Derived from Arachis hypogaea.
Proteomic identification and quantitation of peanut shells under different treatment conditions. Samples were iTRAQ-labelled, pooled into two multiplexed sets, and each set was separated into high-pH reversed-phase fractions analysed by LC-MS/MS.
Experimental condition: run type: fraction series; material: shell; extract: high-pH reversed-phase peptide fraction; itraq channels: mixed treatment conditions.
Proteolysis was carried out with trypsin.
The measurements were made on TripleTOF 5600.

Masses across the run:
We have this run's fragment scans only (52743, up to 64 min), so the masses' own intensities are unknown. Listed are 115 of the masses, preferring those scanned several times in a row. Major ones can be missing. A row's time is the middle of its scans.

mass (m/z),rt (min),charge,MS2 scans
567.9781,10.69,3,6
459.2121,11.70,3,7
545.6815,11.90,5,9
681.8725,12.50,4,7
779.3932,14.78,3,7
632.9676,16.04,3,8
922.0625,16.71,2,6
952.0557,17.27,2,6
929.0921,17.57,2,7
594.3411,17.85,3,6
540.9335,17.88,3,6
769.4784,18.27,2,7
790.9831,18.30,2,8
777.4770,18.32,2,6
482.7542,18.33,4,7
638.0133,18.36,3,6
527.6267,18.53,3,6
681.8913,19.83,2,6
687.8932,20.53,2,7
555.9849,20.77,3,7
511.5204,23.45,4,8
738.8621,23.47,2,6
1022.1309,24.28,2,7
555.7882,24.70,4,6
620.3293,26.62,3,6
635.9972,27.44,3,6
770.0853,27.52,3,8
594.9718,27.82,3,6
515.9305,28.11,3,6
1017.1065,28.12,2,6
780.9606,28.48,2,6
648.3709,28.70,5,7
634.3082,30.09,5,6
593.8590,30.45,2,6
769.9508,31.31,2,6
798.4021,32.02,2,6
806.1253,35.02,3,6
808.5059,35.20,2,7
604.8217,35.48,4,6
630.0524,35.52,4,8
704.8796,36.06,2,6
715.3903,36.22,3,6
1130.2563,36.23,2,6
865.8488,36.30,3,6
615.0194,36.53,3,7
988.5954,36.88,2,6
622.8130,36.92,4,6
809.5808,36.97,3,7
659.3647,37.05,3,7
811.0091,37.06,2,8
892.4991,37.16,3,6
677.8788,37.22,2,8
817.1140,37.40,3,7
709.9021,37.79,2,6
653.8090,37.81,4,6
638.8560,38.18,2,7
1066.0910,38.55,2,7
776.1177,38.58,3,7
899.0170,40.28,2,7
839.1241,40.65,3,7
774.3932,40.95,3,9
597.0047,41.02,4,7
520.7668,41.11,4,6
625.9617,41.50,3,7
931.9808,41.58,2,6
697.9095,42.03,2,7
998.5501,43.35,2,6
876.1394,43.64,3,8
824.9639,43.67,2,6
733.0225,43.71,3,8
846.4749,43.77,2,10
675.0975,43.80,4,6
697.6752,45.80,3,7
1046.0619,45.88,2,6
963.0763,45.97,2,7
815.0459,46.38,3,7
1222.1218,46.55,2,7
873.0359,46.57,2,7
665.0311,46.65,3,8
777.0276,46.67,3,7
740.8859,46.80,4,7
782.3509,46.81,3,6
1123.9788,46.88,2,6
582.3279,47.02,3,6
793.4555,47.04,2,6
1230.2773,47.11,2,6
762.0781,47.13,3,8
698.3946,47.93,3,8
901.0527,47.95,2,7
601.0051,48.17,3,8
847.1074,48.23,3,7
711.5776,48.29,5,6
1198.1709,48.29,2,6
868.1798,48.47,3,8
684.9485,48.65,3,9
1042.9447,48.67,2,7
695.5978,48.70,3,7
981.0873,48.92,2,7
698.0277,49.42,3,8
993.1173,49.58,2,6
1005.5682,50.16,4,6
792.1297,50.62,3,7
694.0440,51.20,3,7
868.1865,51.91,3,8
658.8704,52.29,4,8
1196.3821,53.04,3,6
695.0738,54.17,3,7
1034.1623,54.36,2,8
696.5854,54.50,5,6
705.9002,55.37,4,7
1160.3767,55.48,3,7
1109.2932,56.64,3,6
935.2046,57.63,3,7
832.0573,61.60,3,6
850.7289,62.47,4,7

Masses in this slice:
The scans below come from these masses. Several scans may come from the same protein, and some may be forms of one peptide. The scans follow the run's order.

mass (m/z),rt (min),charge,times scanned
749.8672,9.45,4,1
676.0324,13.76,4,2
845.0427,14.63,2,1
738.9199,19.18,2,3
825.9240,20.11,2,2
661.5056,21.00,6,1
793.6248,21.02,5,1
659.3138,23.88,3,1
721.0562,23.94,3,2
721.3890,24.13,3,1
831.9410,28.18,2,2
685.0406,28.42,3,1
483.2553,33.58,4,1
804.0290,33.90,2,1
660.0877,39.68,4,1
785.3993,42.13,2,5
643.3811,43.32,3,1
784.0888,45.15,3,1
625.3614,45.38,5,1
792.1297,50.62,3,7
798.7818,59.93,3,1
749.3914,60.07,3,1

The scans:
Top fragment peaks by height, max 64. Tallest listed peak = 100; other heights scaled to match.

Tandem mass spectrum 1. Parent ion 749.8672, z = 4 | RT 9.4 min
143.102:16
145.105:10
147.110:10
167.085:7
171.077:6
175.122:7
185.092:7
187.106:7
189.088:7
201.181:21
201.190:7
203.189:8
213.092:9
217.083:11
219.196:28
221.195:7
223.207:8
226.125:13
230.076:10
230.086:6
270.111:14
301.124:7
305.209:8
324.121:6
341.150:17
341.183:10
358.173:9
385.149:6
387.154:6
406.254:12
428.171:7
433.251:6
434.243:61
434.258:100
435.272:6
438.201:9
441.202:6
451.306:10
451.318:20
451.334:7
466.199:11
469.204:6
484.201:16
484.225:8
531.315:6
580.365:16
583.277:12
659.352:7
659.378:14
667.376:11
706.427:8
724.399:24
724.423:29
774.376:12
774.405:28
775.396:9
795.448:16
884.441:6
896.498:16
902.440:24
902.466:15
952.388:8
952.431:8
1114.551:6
What each peak is: 451.318 y1 +K[iTRAQ8plex], 580.365 y2 +E, 724.423 y4 +GS, 795.448 y5 +A, 896.498 y6 +T, 434.258 b1 +[iTRAQ8plex]-E, 531.315 b2 +P, 659.378 b3 +Q, 774.405 b4 +D, 902.440 b5 +Q, 1114.551 b7 +PD, 884.441 b5-H2O, 406.254 a1, 270.111 int. PDG, 341.150 int. PQD, 387.154 int. DGVD, 469.204 int. PQDQ, 583.277 int. PDGVDV
Call: [iTRAQ8plex]-EPQDQPDGVDVNNATSETAGSEK[iTRAQ8plex]
Est. probability: 99%
Source protein: Uncharacterized protein (Ahy_A01g000346, A0A445EJZ3)

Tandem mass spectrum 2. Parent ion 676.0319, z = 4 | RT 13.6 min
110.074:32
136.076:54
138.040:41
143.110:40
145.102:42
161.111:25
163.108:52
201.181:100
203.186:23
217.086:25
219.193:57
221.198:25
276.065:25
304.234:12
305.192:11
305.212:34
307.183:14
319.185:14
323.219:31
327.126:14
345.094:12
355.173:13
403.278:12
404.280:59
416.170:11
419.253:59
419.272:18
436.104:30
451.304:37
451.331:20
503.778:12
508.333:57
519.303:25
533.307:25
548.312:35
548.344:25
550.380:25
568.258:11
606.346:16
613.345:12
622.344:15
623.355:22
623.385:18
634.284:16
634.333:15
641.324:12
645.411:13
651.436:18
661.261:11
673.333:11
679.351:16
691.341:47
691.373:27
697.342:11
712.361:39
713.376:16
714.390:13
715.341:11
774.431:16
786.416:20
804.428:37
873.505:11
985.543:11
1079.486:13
What each peak is: 508.333 y2 +GK[iTRAQ8plex], 623.355 y3 +D, 786.416 y4 +Y, 404.280 b1 +[iTRAQ8plex]-V, 606.346 y3-NH3, 673.333 b4-NH3, 136.076 Imm-Y, 305.212 tag ion
Call: [iTRAQ8plex]-VNDGIC[Carbamidomethyl]DC[Carbamidomethyl]C[Carbamidomethyl]DGTDEYDGK[iTRAQ8plex]
Est. probability: 60%
Source protein: Glucosidase 2 subunit beta (Ahy_A04g020317, A0A445DHF7), if the peptide is right

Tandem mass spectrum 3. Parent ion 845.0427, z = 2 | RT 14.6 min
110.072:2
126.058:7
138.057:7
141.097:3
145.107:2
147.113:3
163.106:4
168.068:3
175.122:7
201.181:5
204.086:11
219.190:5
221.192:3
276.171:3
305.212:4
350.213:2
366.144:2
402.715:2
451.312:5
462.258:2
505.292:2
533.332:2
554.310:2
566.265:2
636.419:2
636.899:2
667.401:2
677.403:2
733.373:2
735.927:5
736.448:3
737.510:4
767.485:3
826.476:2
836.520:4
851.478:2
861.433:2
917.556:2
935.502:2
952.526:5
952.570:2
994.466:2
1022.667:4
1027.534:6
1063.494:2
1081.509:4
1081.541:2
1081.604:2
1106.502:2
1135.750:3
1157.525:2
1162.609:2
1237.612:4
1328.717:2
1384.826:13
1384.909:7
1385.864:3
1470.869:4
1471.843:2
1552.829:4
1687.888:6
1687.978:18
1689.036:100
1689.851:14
What each peak is: 175.122 y1 +R, 554.310 y4 +HIE, 667.401 y5 +I, 952.526 y7 +WV, 737.510 b1 +[iTRAQ8plex]-K[iTRAQ8plex], 1022.667 b3 +WV, 1135.750 b4 +I, 636.899 b5^2 +H, 1385.864 b6 +I, 935.502 y7-NH3, 836.520 precursor-NH3^2, 110.072 Imm-H, 305.212 tag ion
Call: [iTRAQ8plex]-K[iTRAQ8plex]WVIHIER
Est. probability: 90%
Source protein: Putative L24 ribosomal protein (Ahy_Scaffold1g107000, B4UWB3)

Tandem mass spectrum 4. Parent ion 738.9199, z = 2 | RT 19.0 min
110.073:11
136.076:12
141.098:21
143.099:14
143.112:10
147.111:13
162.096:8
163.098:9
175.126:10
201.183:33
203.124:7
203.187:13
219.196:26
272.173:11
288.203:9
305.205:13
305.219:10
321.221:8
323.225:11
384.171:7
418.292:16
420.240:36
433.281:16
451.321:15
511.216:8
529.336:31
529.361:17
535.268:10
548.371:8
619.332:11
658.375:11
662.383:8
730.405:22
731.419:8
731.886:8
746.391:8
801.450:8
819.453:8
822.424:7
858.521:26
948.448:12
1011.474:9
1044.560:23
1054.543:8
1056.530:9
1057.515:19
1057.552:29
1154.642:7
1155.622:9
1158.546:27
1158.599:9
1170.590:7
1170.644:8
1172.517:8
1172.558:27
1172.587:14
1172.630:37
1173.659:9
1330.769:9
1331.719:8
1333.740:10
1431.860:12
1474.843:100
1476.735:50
What each peak is: 288.203 y2 +LR, 529.336 y4 +IQ, 658.375 y5 +E, 858.521 y7 +SL, 1044.560 y9 +AD, 619.332 b3 +[iTRAQ8plex]-QAD, 819.453 b5 +SL, 801.450 b5-H2O, 1172.630 b8-NH3, 730.405 precursor-NH3^2
Call: [iTRAQ8plex]-QADSLEIQLR
Est. probability: 98%
Source protein: FYVE-type domain-containing protein (Ahy_A03g011738, A0A445DRQ4)

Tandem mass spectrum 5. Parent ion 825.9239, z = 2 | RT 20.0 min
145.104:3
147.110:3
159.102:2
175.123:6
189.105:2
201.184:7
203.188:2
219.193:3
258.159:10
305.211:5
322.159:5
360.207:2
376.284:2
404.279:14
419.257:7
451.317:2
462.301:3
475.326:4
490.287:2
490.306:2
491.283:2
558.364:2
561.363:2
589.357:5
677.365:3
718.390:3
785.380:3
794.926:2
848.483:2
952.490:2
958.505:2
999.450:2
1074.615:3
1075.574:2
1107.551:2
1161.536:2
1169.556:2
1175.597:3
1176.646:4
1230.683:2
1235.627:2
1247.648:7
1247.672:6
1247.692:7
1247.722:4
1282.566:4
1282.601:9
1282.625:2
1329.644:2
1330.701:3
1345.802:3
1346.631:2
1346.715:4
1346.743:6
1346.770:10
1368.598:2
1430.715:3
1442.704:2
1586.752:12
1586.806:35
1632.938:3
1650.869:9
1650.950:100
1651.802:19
What each peak is: 322.159 y2 +M[Oxidation]R, 1161.536 y9, 419.257 b1 +[iTRAQ8plex]-N, 490.287 b2 +A, 589.357 b3 +V, 718.390 b4 +E, 952.490 b6 +AY, 1329.644 b9 +VYD, 462.301 a2, 561.363 a3, 305.211 tag ion
Call: [iTRAQ8plex]-NAVEAYVYDM[Oxidation]R
Est. probability: 90%
Source protein: Uncharacterized protein (Ahy_A07g037359, A0A445CIH8)

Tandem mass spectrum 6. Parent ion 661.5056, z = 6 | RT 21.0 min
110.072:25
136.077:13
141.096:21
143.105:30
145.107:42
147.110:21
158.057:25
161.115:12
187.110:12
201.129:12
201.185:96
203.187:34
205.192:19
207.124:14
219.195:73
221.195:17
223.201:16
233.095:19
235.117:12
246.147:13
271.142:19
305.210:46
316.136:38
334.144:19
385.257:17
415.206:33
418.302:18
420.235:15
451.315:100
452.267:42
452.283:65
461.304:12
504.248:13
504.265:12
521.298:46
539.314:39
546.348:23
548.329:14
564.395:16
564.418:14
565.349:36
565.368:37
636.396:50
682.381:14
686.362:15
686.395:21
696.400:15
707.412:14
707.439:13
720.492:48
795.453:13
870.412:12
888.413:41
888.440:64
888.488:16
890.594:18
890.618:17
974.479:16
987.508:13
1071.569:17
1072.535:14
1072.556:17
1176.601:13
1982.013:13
What each peak is: 451.315 y1 +K[iTRAQ8plex], 565.368 y2 +N, 636.396 y3 +A, 707.439 y4 +A, 452.283 b1 +[iTRAQ8plex]-F, 539.314 b2 +S, 888.440 b5 +FSD, 987.508 b6 +V, 548.329 y2-NH3, 521.298 b2-H2O, 305.210 tag ion
Call: [iTRAQ8plex]-FSFSDVTGSEDTDK[iTRAQ8plex]K[iTRAQ8plex]DEAAENAAANK[iTRAQ8plex]
Est. probability: 90%
Source protein: PSP proline-rich domain-containing protein (Ahy_B10g101019, A0A444WYE0)

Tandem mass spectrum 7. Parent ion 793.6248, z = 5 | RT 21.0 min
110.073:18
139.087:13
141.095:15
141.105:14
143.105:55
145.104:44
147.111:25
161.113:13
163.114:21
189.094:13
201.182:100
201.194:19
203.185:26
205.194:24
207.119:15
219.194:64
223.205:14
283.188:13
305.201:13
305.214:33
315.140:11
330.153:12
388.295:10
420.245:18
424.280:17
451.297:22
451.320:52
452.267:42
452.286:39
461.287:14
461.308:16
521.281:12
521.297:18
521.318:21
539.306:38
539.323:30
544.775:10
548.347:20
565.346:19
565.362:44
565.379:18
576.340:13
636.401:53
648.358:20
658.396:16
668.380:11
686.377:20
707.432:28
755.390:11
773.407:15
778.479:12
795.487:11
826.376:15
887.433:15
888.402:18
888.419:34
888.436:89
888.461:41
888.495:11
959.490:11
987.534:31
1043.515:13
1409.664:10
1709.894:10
The same neutral mass as scan 6, in a different charge state and at about the same time. The peaks in common include scan 6's b1, b2, b5, y1, y2, y3 and y4.
What each peak is: 451.320 y1 +K[iTRAQ8plex], 565.362 y2 +N, 283.188 y2^2, 636.401 y3 +A, 707.432 y4 +A, 778.479 y5 +A, 959.490 y19^3, 452.286 b1 +[iTRAQ8plex]-F, 539.306 b2 +S, 686.377 b3 +F, 773.407 b4 +S, 888.436 b5 +D, 521.297 b2-H2O, 668.380 b3-H2O, 755.390 b4-H2O, 424.280 a1, 658.396 a3, 305.214 tag ion
Call: [iTRAQ8plex]-FSFSDVTGSEDTDK[iTRAQ8plex]K[iTRAQ8plex]DEAAENAAANK[iTRAQ8plex]
Est. probability: 90%
Source protein: PSP proline-rich domain-containing protein (Ahy_B10g101019, A0A444WYE0)

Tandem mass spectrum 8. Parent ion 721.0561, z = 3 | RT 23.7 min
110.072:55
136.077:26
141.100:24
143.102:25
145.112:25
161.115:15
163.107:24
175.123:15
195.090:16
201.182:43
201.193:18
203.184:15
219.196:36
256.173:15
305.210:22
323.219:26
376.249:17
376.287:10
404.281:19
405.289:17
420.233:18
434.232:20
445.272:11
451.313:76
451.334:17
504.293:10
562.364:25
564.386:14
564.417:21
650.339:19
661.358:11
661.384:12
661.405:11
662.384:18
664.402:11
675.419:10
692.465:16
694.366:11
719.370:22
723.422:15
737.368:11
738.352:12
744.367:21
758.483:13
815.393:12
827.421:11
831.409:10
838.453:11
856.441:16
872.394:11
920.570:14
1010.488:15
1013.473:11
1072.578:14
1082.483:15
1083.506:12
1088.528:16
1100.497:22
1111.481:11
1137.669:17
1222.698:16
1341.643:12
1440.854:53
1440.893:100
What each peak is: 451.313 y1 +K[iTRAQ8plex], 692.465 y3 +QI, 420.233 b1 +[iTRAQ8plex]-D, 650.339 b3 +TE, 737.368 b4 +S, 1013.473 b6 +FE, 1100.497 b7 +S, 1341.643 b9 +LQ, 1082.483 b7-H2O, 305.210 tag ion
Call: [iTRAQ8plex]-DTESFESLQQQIK[iTRAQ8plex]
Est. probability: 99%
Source protein: Uncharacterized protein (Ahy_A07g033568, A0A445C9V3)

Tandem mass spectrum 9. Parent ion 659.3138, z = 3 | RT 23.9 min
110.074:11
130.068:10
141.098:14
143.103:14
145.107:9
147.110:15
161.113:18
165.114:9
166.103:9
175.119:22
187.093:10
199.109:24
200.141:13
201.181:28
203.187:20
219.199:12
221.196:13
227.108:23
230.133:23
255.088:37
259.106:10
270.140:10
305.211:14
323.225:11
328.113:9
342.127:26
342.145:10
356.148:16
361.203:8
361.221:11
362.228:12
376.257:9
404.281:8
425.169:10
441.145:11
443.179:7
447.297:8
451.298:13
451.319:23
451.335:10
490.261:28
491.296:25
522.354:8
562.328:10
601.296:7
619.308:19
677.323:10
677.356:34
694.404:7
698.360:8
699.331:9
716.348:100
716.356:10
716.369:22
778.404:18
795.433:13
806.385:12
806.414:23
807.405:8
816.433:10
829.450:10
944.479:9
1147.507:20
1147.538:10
What each peak is: 175.119 y1 +R, 361.221 y3 +SV, 490.261 y4 +E, 619.308 y5 +E, 716.356 y6 +P, 829.450 y7 +I, 944.479 y8 +D, 491.296 b1 +[iTRAQ8plex]-W, 562.328 b2 +A, 677.356 b3 +D, 806.385 b4 +E, 1147.507 b7 +PED, 601.296 y5-H2O, 698.360 y6-H2O, 699.331 y6-NH3, 778.404 a4, 356.148 int. EPE, 443.179 int. PEES, 305.211 tag ion
Call: [iTRAQ8plex]-WADEPEDIPEESVR
Est. probability: 99%
Source protein: Proton pump-interactor (Ahy_A10g046850, A0A445B0V3)

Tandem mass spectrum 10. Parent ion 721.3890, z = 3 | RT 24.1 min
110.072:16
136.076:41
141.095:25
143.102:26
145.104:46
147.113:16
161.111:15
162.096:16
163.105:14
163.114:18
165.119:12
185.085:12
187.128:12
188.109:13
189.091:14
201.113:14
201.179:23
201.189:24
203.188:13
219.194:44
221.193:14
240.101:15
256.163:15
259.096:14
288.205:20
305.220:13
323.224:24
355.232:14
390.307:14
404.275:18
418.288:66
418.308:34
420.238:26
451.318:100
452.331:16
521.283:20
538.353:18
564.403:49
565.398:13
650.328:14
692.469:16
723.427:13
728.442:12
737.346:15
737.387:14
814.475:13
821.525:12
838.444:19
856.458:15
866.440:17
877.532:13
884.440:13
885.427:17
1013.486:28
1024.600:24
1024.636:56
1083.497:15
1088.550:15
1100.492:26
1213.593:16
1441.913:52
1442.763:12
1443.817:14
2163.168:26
What each peak is: 451.318 y1 +K[iTRAQ8plex], 564.403 y2 +I, 692.469 y3 +Q, 420.238 b1 +[iTRAQ8plex]-D, 521.283 b2 +T, 650.328 b3 +E, 884.440 b5 +SF, 1013.486 b6 +E, 1100.492 b7 +S, 1213.593 b8 +L
Call: [iTRAQ8plex]-DTESFESLQQQIK[iTRAQ8plex] via the M+1 peak
Est. probability: 80%
Other contenders: [iTRAQ8plex]-DTESFESLQ[Deamidated]QQIK[iTRAQ8plex] [10%]; [iTRAQ8plex]-DTESFESLQQ[Deamidated]QIK[iTRAQ8plex] [5%]
The 1 Da shift has two readings: isotope or deamidation.
Source protein: Uncharacterized protein (Ahy_A07g033568, A0A445C9V3)

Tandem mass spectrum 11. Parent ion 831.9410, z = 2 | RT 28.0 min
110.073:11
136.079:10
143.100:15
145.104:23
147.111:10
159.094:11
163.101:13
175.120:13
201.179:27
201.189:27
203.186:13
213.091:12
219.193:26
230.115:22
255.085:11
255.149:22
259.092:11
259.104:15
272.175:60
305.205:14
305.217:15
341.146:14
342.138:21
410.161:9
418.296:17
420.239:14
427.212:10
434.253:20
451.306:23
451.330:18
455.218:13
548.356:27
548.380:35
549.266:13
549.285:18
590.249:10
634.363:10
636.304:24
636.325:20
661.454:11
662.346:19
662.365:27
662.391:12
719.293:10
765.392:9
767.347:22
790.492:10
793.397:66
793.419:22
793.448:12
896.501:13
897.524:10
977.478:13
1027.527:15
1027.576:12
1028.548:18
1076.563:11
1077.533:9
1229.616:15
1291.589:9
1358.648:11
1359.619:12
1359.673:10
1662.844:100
What each peak is: 175.120 y1 +R, 272.175 y2 +P, 896.501 y7, 1027.527 y8 +M, 1229.616 y10 +SD, 434.253 b1 +[iTRAQ8plex]-E, 636.304 b3 +SD, 767.347 b4 +M, 977.478 b6 +PI, 1076.563 b7 +V, 255.149 y2-NH3, 1662.844 precursor, 159.094 Imm-W
Call: [iTRAQ8plex]-ESDMPIVWEPR
Est. probability: 99%
Source protein: RCC1-like domain-containing protein (Ahy_Scaffold1g106750, A0A444WRX0)

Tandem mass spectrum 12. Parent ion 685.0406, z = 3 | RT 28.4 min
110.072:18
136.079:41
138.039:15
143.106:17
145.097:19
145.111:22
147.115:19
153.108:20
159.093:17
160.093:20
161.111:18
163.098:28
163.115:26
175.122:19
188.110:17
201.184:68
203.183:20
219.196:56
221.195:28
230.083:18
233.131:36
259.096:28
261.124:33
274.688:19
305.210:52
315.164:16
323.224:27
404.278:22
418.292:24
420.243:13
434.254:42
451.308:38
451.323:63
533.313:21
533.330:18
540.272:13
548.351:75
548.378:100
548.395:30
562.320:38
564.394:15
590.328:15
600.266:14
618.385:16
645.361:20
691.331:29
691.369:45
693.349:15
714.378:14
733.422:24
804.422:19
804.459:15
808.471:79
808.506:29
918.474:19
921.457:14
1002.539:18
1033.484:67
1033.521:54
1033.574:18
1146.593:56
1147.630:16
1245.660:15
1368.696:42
What each peak is: 451.323 y1 +K[iTRAQ8plex], 548.378 y2 +P, 274.688 y2^2, 434.254 b1 +[iTRAQ8plex]-E, 562.320 b2 +Q, 691.369 b3 +E, 918.474 b5 +IN, 1033.521 b6 +D, 1146.593 b7 +L, 1245.660 b8 +V
Call: [iTRAQ8plex]-EQEINDLVPYPK[iTRAQ8plex]
Est. probability: 99%
Source protein: Uncharacterized protein (Ahy_A07g033568, A0A445C9V3)

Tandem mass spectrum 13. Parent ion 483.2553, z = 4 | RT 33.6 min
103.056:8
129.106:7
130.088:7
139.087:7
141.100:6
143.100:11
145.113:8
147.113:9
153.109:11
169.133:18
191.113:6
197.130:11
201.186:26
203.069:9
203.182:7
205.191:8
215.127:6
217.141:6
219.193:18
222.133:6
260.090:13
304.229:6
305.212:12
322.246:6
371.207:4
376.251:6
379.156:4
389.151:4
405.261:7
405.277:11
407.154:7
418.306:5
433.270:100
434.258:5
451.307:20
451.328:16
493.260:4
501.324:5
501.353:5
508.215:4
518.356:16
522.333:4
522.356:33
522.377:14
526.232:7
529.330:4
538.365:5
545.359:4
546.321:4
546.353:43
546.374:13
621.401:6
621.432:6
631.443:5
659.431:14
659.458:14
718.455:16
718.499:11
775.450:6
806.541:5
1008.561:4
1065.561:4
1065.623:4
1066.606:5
What each peak is: no assignments
Call: no confident match

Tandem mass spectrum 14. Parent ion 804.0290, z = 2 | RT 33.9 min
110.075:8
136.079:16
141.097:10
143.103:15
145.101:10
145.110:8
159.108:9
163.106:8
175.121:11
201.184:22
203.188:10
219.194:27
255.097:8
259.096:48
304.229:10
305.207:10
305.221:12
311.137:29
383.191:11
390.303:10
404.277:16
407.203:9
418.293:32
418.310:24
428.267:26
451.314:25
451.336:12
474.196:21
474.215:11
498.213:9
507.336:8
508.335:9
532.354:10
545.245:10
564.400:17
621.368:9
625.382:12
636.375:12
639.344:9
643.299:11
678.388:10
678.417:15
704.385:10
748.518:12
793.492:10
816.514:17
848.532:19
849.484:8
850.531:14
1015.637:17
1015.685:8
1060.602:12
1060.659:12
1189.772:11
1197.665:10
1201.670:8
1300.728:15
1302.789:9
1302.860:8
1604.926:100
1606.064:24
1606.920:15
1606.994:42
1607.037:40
What each peak is: 451.314 y1 +K[iTRAQ8plex], 564.400 y2 +I, 418.293 b1 +[iTRAQ8plex]-I, 816.514 b5, 390.303 a1, 1607.037 precursor
Call: [iTRAQ8plex]-ILAVDLNIK[iTRAQ8plex]
Est. probability: 90%
Source protein: PB1 domain-containing protein (Ahy_B10g100800, A0A444WXQ5)

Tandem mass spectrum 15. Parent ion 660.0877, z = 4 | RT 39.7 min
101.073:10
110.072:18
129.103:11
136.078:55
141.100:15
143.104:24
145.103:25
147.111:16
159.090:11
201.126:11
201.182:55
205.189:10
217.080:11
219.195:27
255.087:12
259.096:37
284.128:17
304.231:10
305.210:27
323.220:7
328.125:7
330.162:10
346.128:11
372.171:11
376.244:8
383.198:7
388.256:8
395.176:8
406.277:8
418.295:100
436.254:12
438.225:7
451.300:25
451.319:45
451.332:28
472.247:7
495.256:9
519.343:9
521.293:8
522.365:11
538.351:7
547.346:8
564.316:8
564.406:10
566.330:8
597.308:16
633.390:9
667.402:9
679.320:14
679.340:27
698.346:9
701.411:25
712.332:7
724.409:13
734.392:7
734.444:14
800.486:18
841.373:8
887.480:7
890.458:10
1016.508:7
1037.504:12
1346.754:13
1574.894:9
What each peak is: 451.319 y1 +K[iTRAQ8plex], 667.402 y3 +TD, 724.409 y4 +G, 887.480 y5 +Y, 1016.508 y6 +E, 418.295 b1 +[iTRAQ8plex]-L, 701.411 b4 +PGE, 800.486 b5 +V, 136.078 Imm-Y, 305.210 tag ion
Call: [iTRAQ8plex]-LPGEVISEEYSLEYGTDK[iTRAQ8plex]
Est. probability: 90%
Source protein: adenine phosphoribosyltransferase (Ahy_A07g033117, A0A445C8I1)

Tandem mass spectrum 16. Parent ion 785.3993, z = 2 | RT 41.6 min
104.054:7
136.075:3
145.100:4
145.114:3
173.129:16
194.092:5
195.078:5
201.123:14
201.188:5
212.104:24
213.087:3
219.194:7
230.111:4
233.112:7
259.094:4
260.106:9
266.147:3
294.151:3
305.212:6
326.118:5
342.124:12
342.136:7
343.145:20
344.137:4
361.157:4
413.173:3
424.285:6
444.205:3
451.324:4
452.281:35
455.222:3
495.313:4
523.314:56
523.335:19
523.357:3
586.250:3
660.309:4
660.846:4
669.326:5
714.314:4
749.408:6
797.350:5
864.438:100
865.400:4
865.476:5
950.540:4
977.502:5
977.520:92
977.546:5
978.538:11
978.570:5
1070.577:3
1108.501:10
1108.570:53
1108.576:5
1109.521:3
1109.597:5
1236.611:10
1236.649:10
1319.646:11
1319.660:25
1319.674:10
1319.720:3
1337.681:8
What each peak is: 233.112 y2 +VD, 452.281 b1 +[iTRAQ8plex]-F, 523.314 b2 +A, 749.408 b4 +PE, 864.438 b5 +D, 977.520 b6 +I, 1108.570 b7 +M, 1236.611 b8 +Q, 1337.681 b9 +T, 444.205 y4-H2O, 1319.660 b9-H2O, 424.285 a1, 173.129 int. TV-CO, 201.123 int. TV, 212.104 int. QT-H2O, 230.111 int. QT, 260.106 int. MQ, 586.250 int. PEDIM, 714.314 int. PEDIMQ, 104.054 Imm-M, 305.212 tag ion
Call: [iTRAQ8plex]-FAPEDIMQTVD
Est. probability: 99%
Source protein: Putative L24 ribosomal protein (Ahy_Scaffold1g107000, B4UWB3)

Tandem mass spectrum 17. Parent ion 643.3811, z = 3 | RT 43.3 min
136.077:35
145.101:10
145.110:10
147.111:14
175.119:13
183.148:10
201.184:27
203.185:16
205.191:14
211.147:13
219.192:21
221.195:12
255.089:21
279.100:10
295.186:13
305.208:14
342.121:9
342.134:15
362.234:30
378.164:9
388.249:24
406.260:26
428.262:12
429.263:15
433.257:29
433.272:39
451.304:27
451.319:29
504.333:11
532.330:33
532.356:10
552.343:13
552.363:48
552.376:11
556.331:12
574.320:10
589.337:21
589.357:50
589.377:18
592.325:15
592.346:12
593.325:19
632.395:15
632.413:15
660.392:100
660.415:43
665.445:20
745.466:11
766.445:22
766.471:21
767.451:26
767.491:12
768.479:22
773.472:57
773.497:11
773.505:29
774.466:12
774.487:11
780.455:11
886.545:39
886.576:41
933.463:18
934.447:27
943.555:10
What each peak is: 451.319 y1 +K[iTRAQ8plex], 552.363 y2 +T, 665.445 y3 +I, 943.555 y5 +YD, 362.234 b1 +[iTRAQ8plex]-G, 433.272 b2 +A, 532.330 b3 +V, 589.357 b4 +G, 660.392 b5 +A, 773.472 b6 +L, 886.576 b7 +L, 504.333 a3, 378.164 int. VYD, 136.077 Imm-Y, 305.208 tag ion
Call: [iTRAQ8plex]-GAVGALLVYDITK[iTRAQ8plex]
Est. probability: 99%
Source protein: Ras-related protein (Ahy_A03g011412, A0A445DQN4)

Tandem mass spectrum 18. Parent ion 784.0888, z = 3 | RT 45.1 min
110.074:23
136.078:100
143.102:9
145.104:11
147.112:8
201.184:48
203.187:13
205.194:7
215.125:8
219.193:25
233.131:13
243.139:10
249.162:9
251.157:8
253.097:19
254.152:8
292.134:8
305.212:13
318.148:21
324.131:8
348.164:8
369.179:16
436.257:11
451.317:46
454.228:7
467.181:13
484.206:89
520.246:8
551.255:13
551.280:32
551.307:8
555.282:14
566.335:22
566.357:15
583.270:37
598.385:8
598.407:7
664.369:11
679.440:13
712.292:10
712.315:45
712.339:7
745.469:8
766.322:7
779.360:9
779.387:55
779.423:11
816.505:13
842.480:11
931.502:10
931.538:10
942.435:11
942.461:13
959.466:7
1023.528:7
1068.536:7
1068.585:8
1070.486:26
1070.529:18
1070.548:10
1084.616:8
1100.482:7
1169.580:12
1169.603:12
What each peak is: 451.317 y1 +K[iTRAQ8plex], 598.385 y2 +F, 745.469 y3 +F, 816.505 y4 +A, 931.502 y5 +D, 1068.585 y6 +H, 436.257 b1 +[iTRAQ8plex]-M, 551.280 b2 +D, 664.369 b3 +I, 779.387 b4 +D, 942.461 b5 +Y, 1070.529 b6 +Q, 1169.580 b7 +V, 324.131 int. HDA, 520.246 int. IDYQ, 110.074 Imm-H, 136.078 Imm-Y, 305.212 tag ion
Call: [iTRAQ8plex]-MDIDYQVLHDAFFK[iTRAQ8plex]
Est. probability: 99%
Source protein: PSP proline-rich domain-containing protein (Ahy_B10g101019, A0A444WYE0)

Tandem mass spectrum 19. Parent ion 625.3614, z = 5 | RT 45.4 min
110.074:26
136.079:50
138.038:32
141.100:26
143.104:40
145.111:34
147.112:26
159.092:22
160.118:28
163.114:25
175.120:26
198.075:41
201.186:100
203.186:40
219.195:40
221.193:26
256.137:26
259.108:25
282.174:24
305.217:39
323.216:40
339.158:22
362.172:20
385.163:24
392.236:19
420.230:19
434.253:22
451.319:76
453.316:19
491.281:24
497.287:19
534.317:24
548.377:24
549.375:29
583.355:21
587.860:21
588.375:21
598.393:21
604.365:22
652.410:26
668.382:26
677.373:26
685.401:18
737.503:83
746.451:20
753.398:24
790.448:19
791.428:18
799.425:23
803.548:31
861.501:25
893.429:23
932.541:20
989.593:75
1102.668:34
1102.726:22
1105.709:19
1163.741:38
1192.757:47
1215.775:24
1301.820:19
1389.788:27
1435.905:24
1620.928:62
What each peak is: 451.319 y1 +K[iTRAQ8plex], 548.377 y2 +P, 803.548 y4 +VR, 989.593 y6 +GE, 1102.668 y7 +I, 1215.775 y8 +I, 737.503 b1 +[iTRAQ8plex]-K[iTRAQ8plex], 1105.709 b5, 1192.757 b6 +S, 746.451 b9^2 +LEG, 1620.928 b10 +E, 588.375 b6-NH3^2
Call: [iTRAQ8plex]-K[iTRAQ8plex]PASLSLEGELSSIIGEVRPK[iTRAQ8plex]
Est. probability: 99%
Source protein: FYVE-type domain-containing protein (Ahy_A03g011738, A0A445DRQ4)

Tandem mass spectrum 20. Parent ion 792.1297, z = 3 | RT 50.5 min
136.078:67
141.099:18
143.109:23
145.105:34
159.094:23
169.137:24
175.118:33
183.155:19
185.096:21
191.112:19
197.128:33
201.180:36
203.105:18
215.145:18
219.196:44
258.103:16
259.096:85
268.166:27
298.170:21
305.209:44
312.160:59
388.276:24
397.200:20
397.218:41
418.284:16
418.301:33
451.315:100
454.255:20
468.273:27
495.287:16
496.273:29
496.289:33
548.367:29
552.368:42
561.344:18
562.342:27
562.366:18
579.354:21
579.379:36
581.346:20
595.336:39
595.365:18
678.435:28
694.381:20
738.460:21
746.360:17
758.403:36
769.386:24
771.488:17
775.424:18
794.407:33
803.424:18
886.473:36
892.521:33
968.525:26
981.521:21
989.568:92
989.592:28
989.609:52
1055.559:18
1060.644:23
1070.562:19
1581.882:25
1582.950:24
What each peak is: 451.315 y1 +K[iTRAQ8plex], 579.379 y2 +Q, 678.435 y3 +V, 989.592 y6 +PVD, 1060.644 y7 +A, 203.105 b2 +TT, 1581.882 b16, 562.342 y2-NH3, 298.170 b3-H2O, 694.381 b7-H2O, 892.521 b9-H2O, 1055.559 b10-H2O, 268.166 int. PVA, 496.273 int. PVAEV, 136.078 Imm-Y
Call: TTIPVAEVVYGALAPVDVQK[iTRAQ8plex]
Est. probability: 90%
Source protein: Uncharacterized protein (Ahy_A07g037359, A0A445CIH8)

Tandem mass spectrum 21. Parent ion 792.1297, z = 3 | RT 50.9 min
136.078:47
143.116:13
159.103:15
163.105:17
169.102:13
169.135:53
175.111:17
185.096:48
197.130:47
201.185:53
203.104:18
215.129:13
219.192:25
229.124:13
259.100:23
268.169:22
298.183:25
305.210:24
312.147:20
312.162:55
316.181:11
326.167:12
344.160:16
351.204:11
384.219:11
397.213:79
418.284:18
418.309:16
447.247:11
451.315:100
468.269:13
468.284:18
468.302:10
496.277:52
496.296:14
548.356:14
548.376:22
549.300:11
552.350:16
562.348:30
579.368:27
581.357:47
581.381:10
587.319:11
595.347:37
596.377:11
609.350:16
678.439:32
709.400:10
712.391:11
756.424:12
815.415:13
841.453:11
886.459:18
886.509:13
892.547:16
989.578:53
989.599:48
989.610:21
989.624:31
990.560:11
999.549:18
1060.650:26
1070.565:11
The same precursor as scan 20 and at about the same time. Recurring here: that scan's b2, y1, y2, y3, y6 and y7.
What each peak is: 451.315 y1 +K[iTRAQ8plex], 579.368 y2 +Q, 678.439 y3 +V, 892.547 y5 +VD, 989.599 y6 +P, 1060.650 y7 +A, 203.104 b2 +TT, 316.181 b3 +I, 712.391 b7, 562.348 y2-NH3, 175.111 a2, 397.213 int. PVAE, 496.277 int. PVAEV, 595.347 int. PVAEVV, 136.078 Imm-Y
Call: TTIPVAEVVYGALAPVDVQK[iTRAQ8plex]
Est. probability: 90%
Source protein: Uncharacterized protein (Ahy_A07g037359, A0A445CIH8)

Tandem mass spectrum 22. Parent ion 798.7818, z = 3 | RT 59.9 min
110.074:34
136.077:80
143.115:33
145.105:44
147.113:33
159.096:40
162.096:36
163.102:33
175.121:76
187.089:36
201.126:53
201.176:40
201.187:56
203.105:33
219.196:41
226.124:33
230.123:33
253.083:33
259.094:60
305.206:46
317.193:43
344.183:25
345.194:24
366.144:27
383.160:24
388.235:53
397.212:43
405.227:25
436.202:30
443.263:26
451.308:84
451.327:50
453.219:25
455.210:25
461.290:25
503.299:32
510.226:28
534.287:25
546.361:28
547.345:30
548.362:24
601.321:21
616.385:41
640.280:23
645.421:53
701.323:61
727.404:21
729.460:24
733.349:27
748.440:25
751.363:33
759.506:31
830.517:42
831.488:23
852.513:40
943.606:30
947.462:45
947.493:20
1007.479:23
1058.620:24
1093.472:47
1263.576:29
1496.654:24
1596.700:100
What each peak is: 175.121 y1 +R, 503.299 y4 +SQL, 616.385 y5 +L, 729.460 y6 +L, 830.517 y7 +T, 943.606 y8 +I, 1058.620 y9 +D, 751.363 b4, 947.493 b6 +PV, 136.077 Imm-Y
Call: [iTRAQ8plex]-NMNSPVYLLDITLLSQLR
Est. probability: 99%
Source protein: Uncharacterized protein (Ahy_A10g051179, A0A445BBU7)

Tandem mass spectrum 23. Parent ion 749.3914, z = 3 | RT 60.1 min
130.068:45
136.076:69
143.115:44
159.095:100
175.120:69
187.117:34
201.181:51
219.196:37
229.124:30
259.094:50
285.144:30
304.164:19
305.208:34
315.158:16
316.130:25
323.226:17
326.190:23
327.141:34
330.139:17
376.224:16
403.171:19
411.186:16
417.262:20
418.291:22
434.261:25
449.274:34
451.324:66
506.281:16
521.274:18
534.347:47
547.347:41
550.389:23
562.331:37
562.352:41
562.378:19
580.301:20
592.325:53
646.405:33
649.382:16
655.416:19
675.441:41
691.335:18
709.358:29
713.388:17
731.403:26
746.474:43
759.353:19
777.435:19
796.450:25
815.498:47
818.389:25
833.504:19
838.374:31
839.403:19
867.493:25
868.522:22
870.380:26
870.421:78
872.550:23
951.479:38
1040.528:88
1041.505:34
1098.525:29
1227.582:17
What each peak is: 175.120 y1 +R, 304.164 y2 +E, 580.301 y4 +YI, 709.358 y5 +E, 951.479 y7 +LE, 1098.525 y8 +F, 1227.582 y9 +E, 449.274 b2 +[iTRAQ8plex]-SG, 562.352 b3 +L, 675.441 b4 +I, 746.474 b5 +A, 833.504 b6 +S, 691.335 y5-H2O, 411.186 y6-NH3^2, 815.498 b6-H2O, 534.347 a3, 136.076 Imm-Y, 159.095 Imm-W
Call: [iTRAQ8plex]-SGLIASWEFLEEYIER
Est. probability: 99%
Source protein: Uncharacterized protein (Ahy_A07g033568, A0A445C9V3)

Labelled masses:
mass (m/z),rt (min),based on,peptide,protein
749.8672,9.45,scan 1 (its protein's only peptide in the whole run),[iTRAQ8plex]-EPQDQPDGVDVNNATSETAGSEK[iTRAQ8plex],Uncharacterized protein (A0A445EJZ3) (rests on one peptide)
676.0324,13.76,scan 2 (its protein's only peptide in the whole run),[iTRAQ8plex]-VNDGIC[Carbamidomethyl]DC[Carbamidomethyl]C[Carbamidomethyl]DGTDEYDGK[iTRAQ8plex] (uncertain),"Glucosidase 2 subunit beta (A0A445DHF7), if the peptide is right (rests on one peptide)"
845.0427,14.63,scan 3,[iTRAQ8plex]-K[iTRAQ8plex]WVIHIER,Putative L24 ribosomal protein (B4UWB3)
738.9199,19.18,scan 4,[iTRAQ8plex]-QADSLEIQLR,FYVE-type domain-containing protein (A0A445DRQ4)
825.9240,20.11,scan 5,[iTRAQ8plex]-NAVEAYVYDM[Oxidation]R,Uncharacterized protein (A0A445CIH8)
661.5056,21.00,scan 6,[iTRAQ8plex]-FSFSDVTGSEDTDK[iTRAQ8plex]K[iTRAQ8plex]DEAAENAAANK[iTRAQ8plex],PSP proline-rich domain-containing protein (A0A444WYE0)
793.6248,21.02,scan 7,[iTRAQ8plex]-FSFSDVTGSEDTDK[iTRAQ8plex]K[iTRAQ8plex]DEAAENAAANK[iTRAQ8plex],PSP proline-rich domain-containing protein (A0A444WYE0)
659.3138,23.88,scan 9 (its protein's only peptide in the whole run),[iTRAQ8plex]-WADEPEDIPEESVR,Proton pump-interactor (A0A445B0V3) (rests on one peptide)
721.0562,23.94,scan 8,[iTRAQ8plex]-DTESFESLQQQIK[iTRAQ8plex],Uncharacterized protein (A0A445C9V3)
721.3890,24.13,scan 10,[iTRAQ8plex]-DTESFESLQQQIK[iTRAQ8plex] via the M+1 peak (uncertain),Uncharacterized protein (A0A445C9V3)
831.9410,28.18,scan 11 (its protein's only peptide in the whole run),[iTRAQ8plex]-ESDMPIVWEPR,RCC1-like domain-containing protein (A0A444WRX0) (rests on one peptide)
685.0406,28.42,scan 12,[iTRAQ8plex]-EQEINDLVPYPK[iTRAQ8plex],Uncharacterized protein (A0A445C9V3)
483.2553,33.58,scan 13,unassigned,-
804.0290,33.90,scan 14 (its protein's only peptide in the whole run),[iTRAQ8plex]-ILAVDLNIK[iTRAQ8plex],PB1 domain-containing protein (A0A444WXQ5) (rests on one peptide)
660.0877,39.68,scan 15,[iTRAQ8plex]-LPGEVISEEYSLEYGTDK[iTRAQ8plex],adenine phosphoribosyltransferase (A0A445C8I1)
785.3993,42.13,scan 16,[iTRAQ8plex]-FAPEDIMQTVD,Putative L24 ribosomal protein (B4UWB3)
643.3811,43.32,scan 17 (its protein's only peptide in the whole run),[iTRAQ8plex]-GAVGALLVYDITK[iTRAQ8plex],Ras-related protein (A0A445DQN4) (rests on one peptide)
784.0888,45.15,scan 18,[iTRAQ8plex]-MDIDYQVLHDAFFK[iTRAQ8plex],PSP proline-rich domain-containing protein (A0A444WYE0)
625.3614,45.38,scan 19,[iTRAQ8plex]-K[iTRAQ8plex]PASLSLEGELSSIIGEVRPK[iTRAQ8plex],FYVE-type domain-containing protein (A0A445DRQ4)
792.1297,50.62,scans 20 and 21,TTIPVAEVVYGALAPVDVQK[iTRAQ8plex],Uncharacterized protein (A0A445CIH8)
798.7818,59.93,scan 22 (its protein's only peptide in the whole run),[iTRAQ8plex]-NMNSPVYLLDITLLSQLR,Uncharacterized protein (A0A445BBU7) (rests on one peptide)
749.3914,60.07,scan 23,[iTRAQ8plex]-SGLIASWEFLEEYIER,Uncharacterized protein (A0A445C9V3)

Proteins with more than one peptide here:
- Scans 3 and 16: 2 peptides of Putative L24 ribosomal protein (Ahy_Scaffold1g107000, B4UWB3). These scans cover residues 76-83 and 136-146 of its 146 residues.
- Scans 4 and 19: 2 peptides of FYVE-type domain-containing protein (Ahy_A03g011738, A0A445DRQ4). These scans cover residues 204-213 and 274-294 of its 1236 residues.
- Scans 5, 20 and 21: 2 peptides of Uncharacterized protein (Ahy_A07g037359, A0A445CIH8). These scans cover residues 592-611 and 634-644 of its 1769 residues.
- Scans 6, 7 and 18: 2 peptides of PSP proline-rich domain-containing protein (Ahy_B10g101019, A0A444WYE0). These scans cover residues 108-133 and 233-246 of its 1058 residues.
- Scans 8, 10, 12 and 23: 3 peptides of Uncharacterized protein (Ahy_A07g033568, A0A445C9V3). These scans cover residues 1100-1115, 1386-1397 and 2081-2093 of its 2263 residues.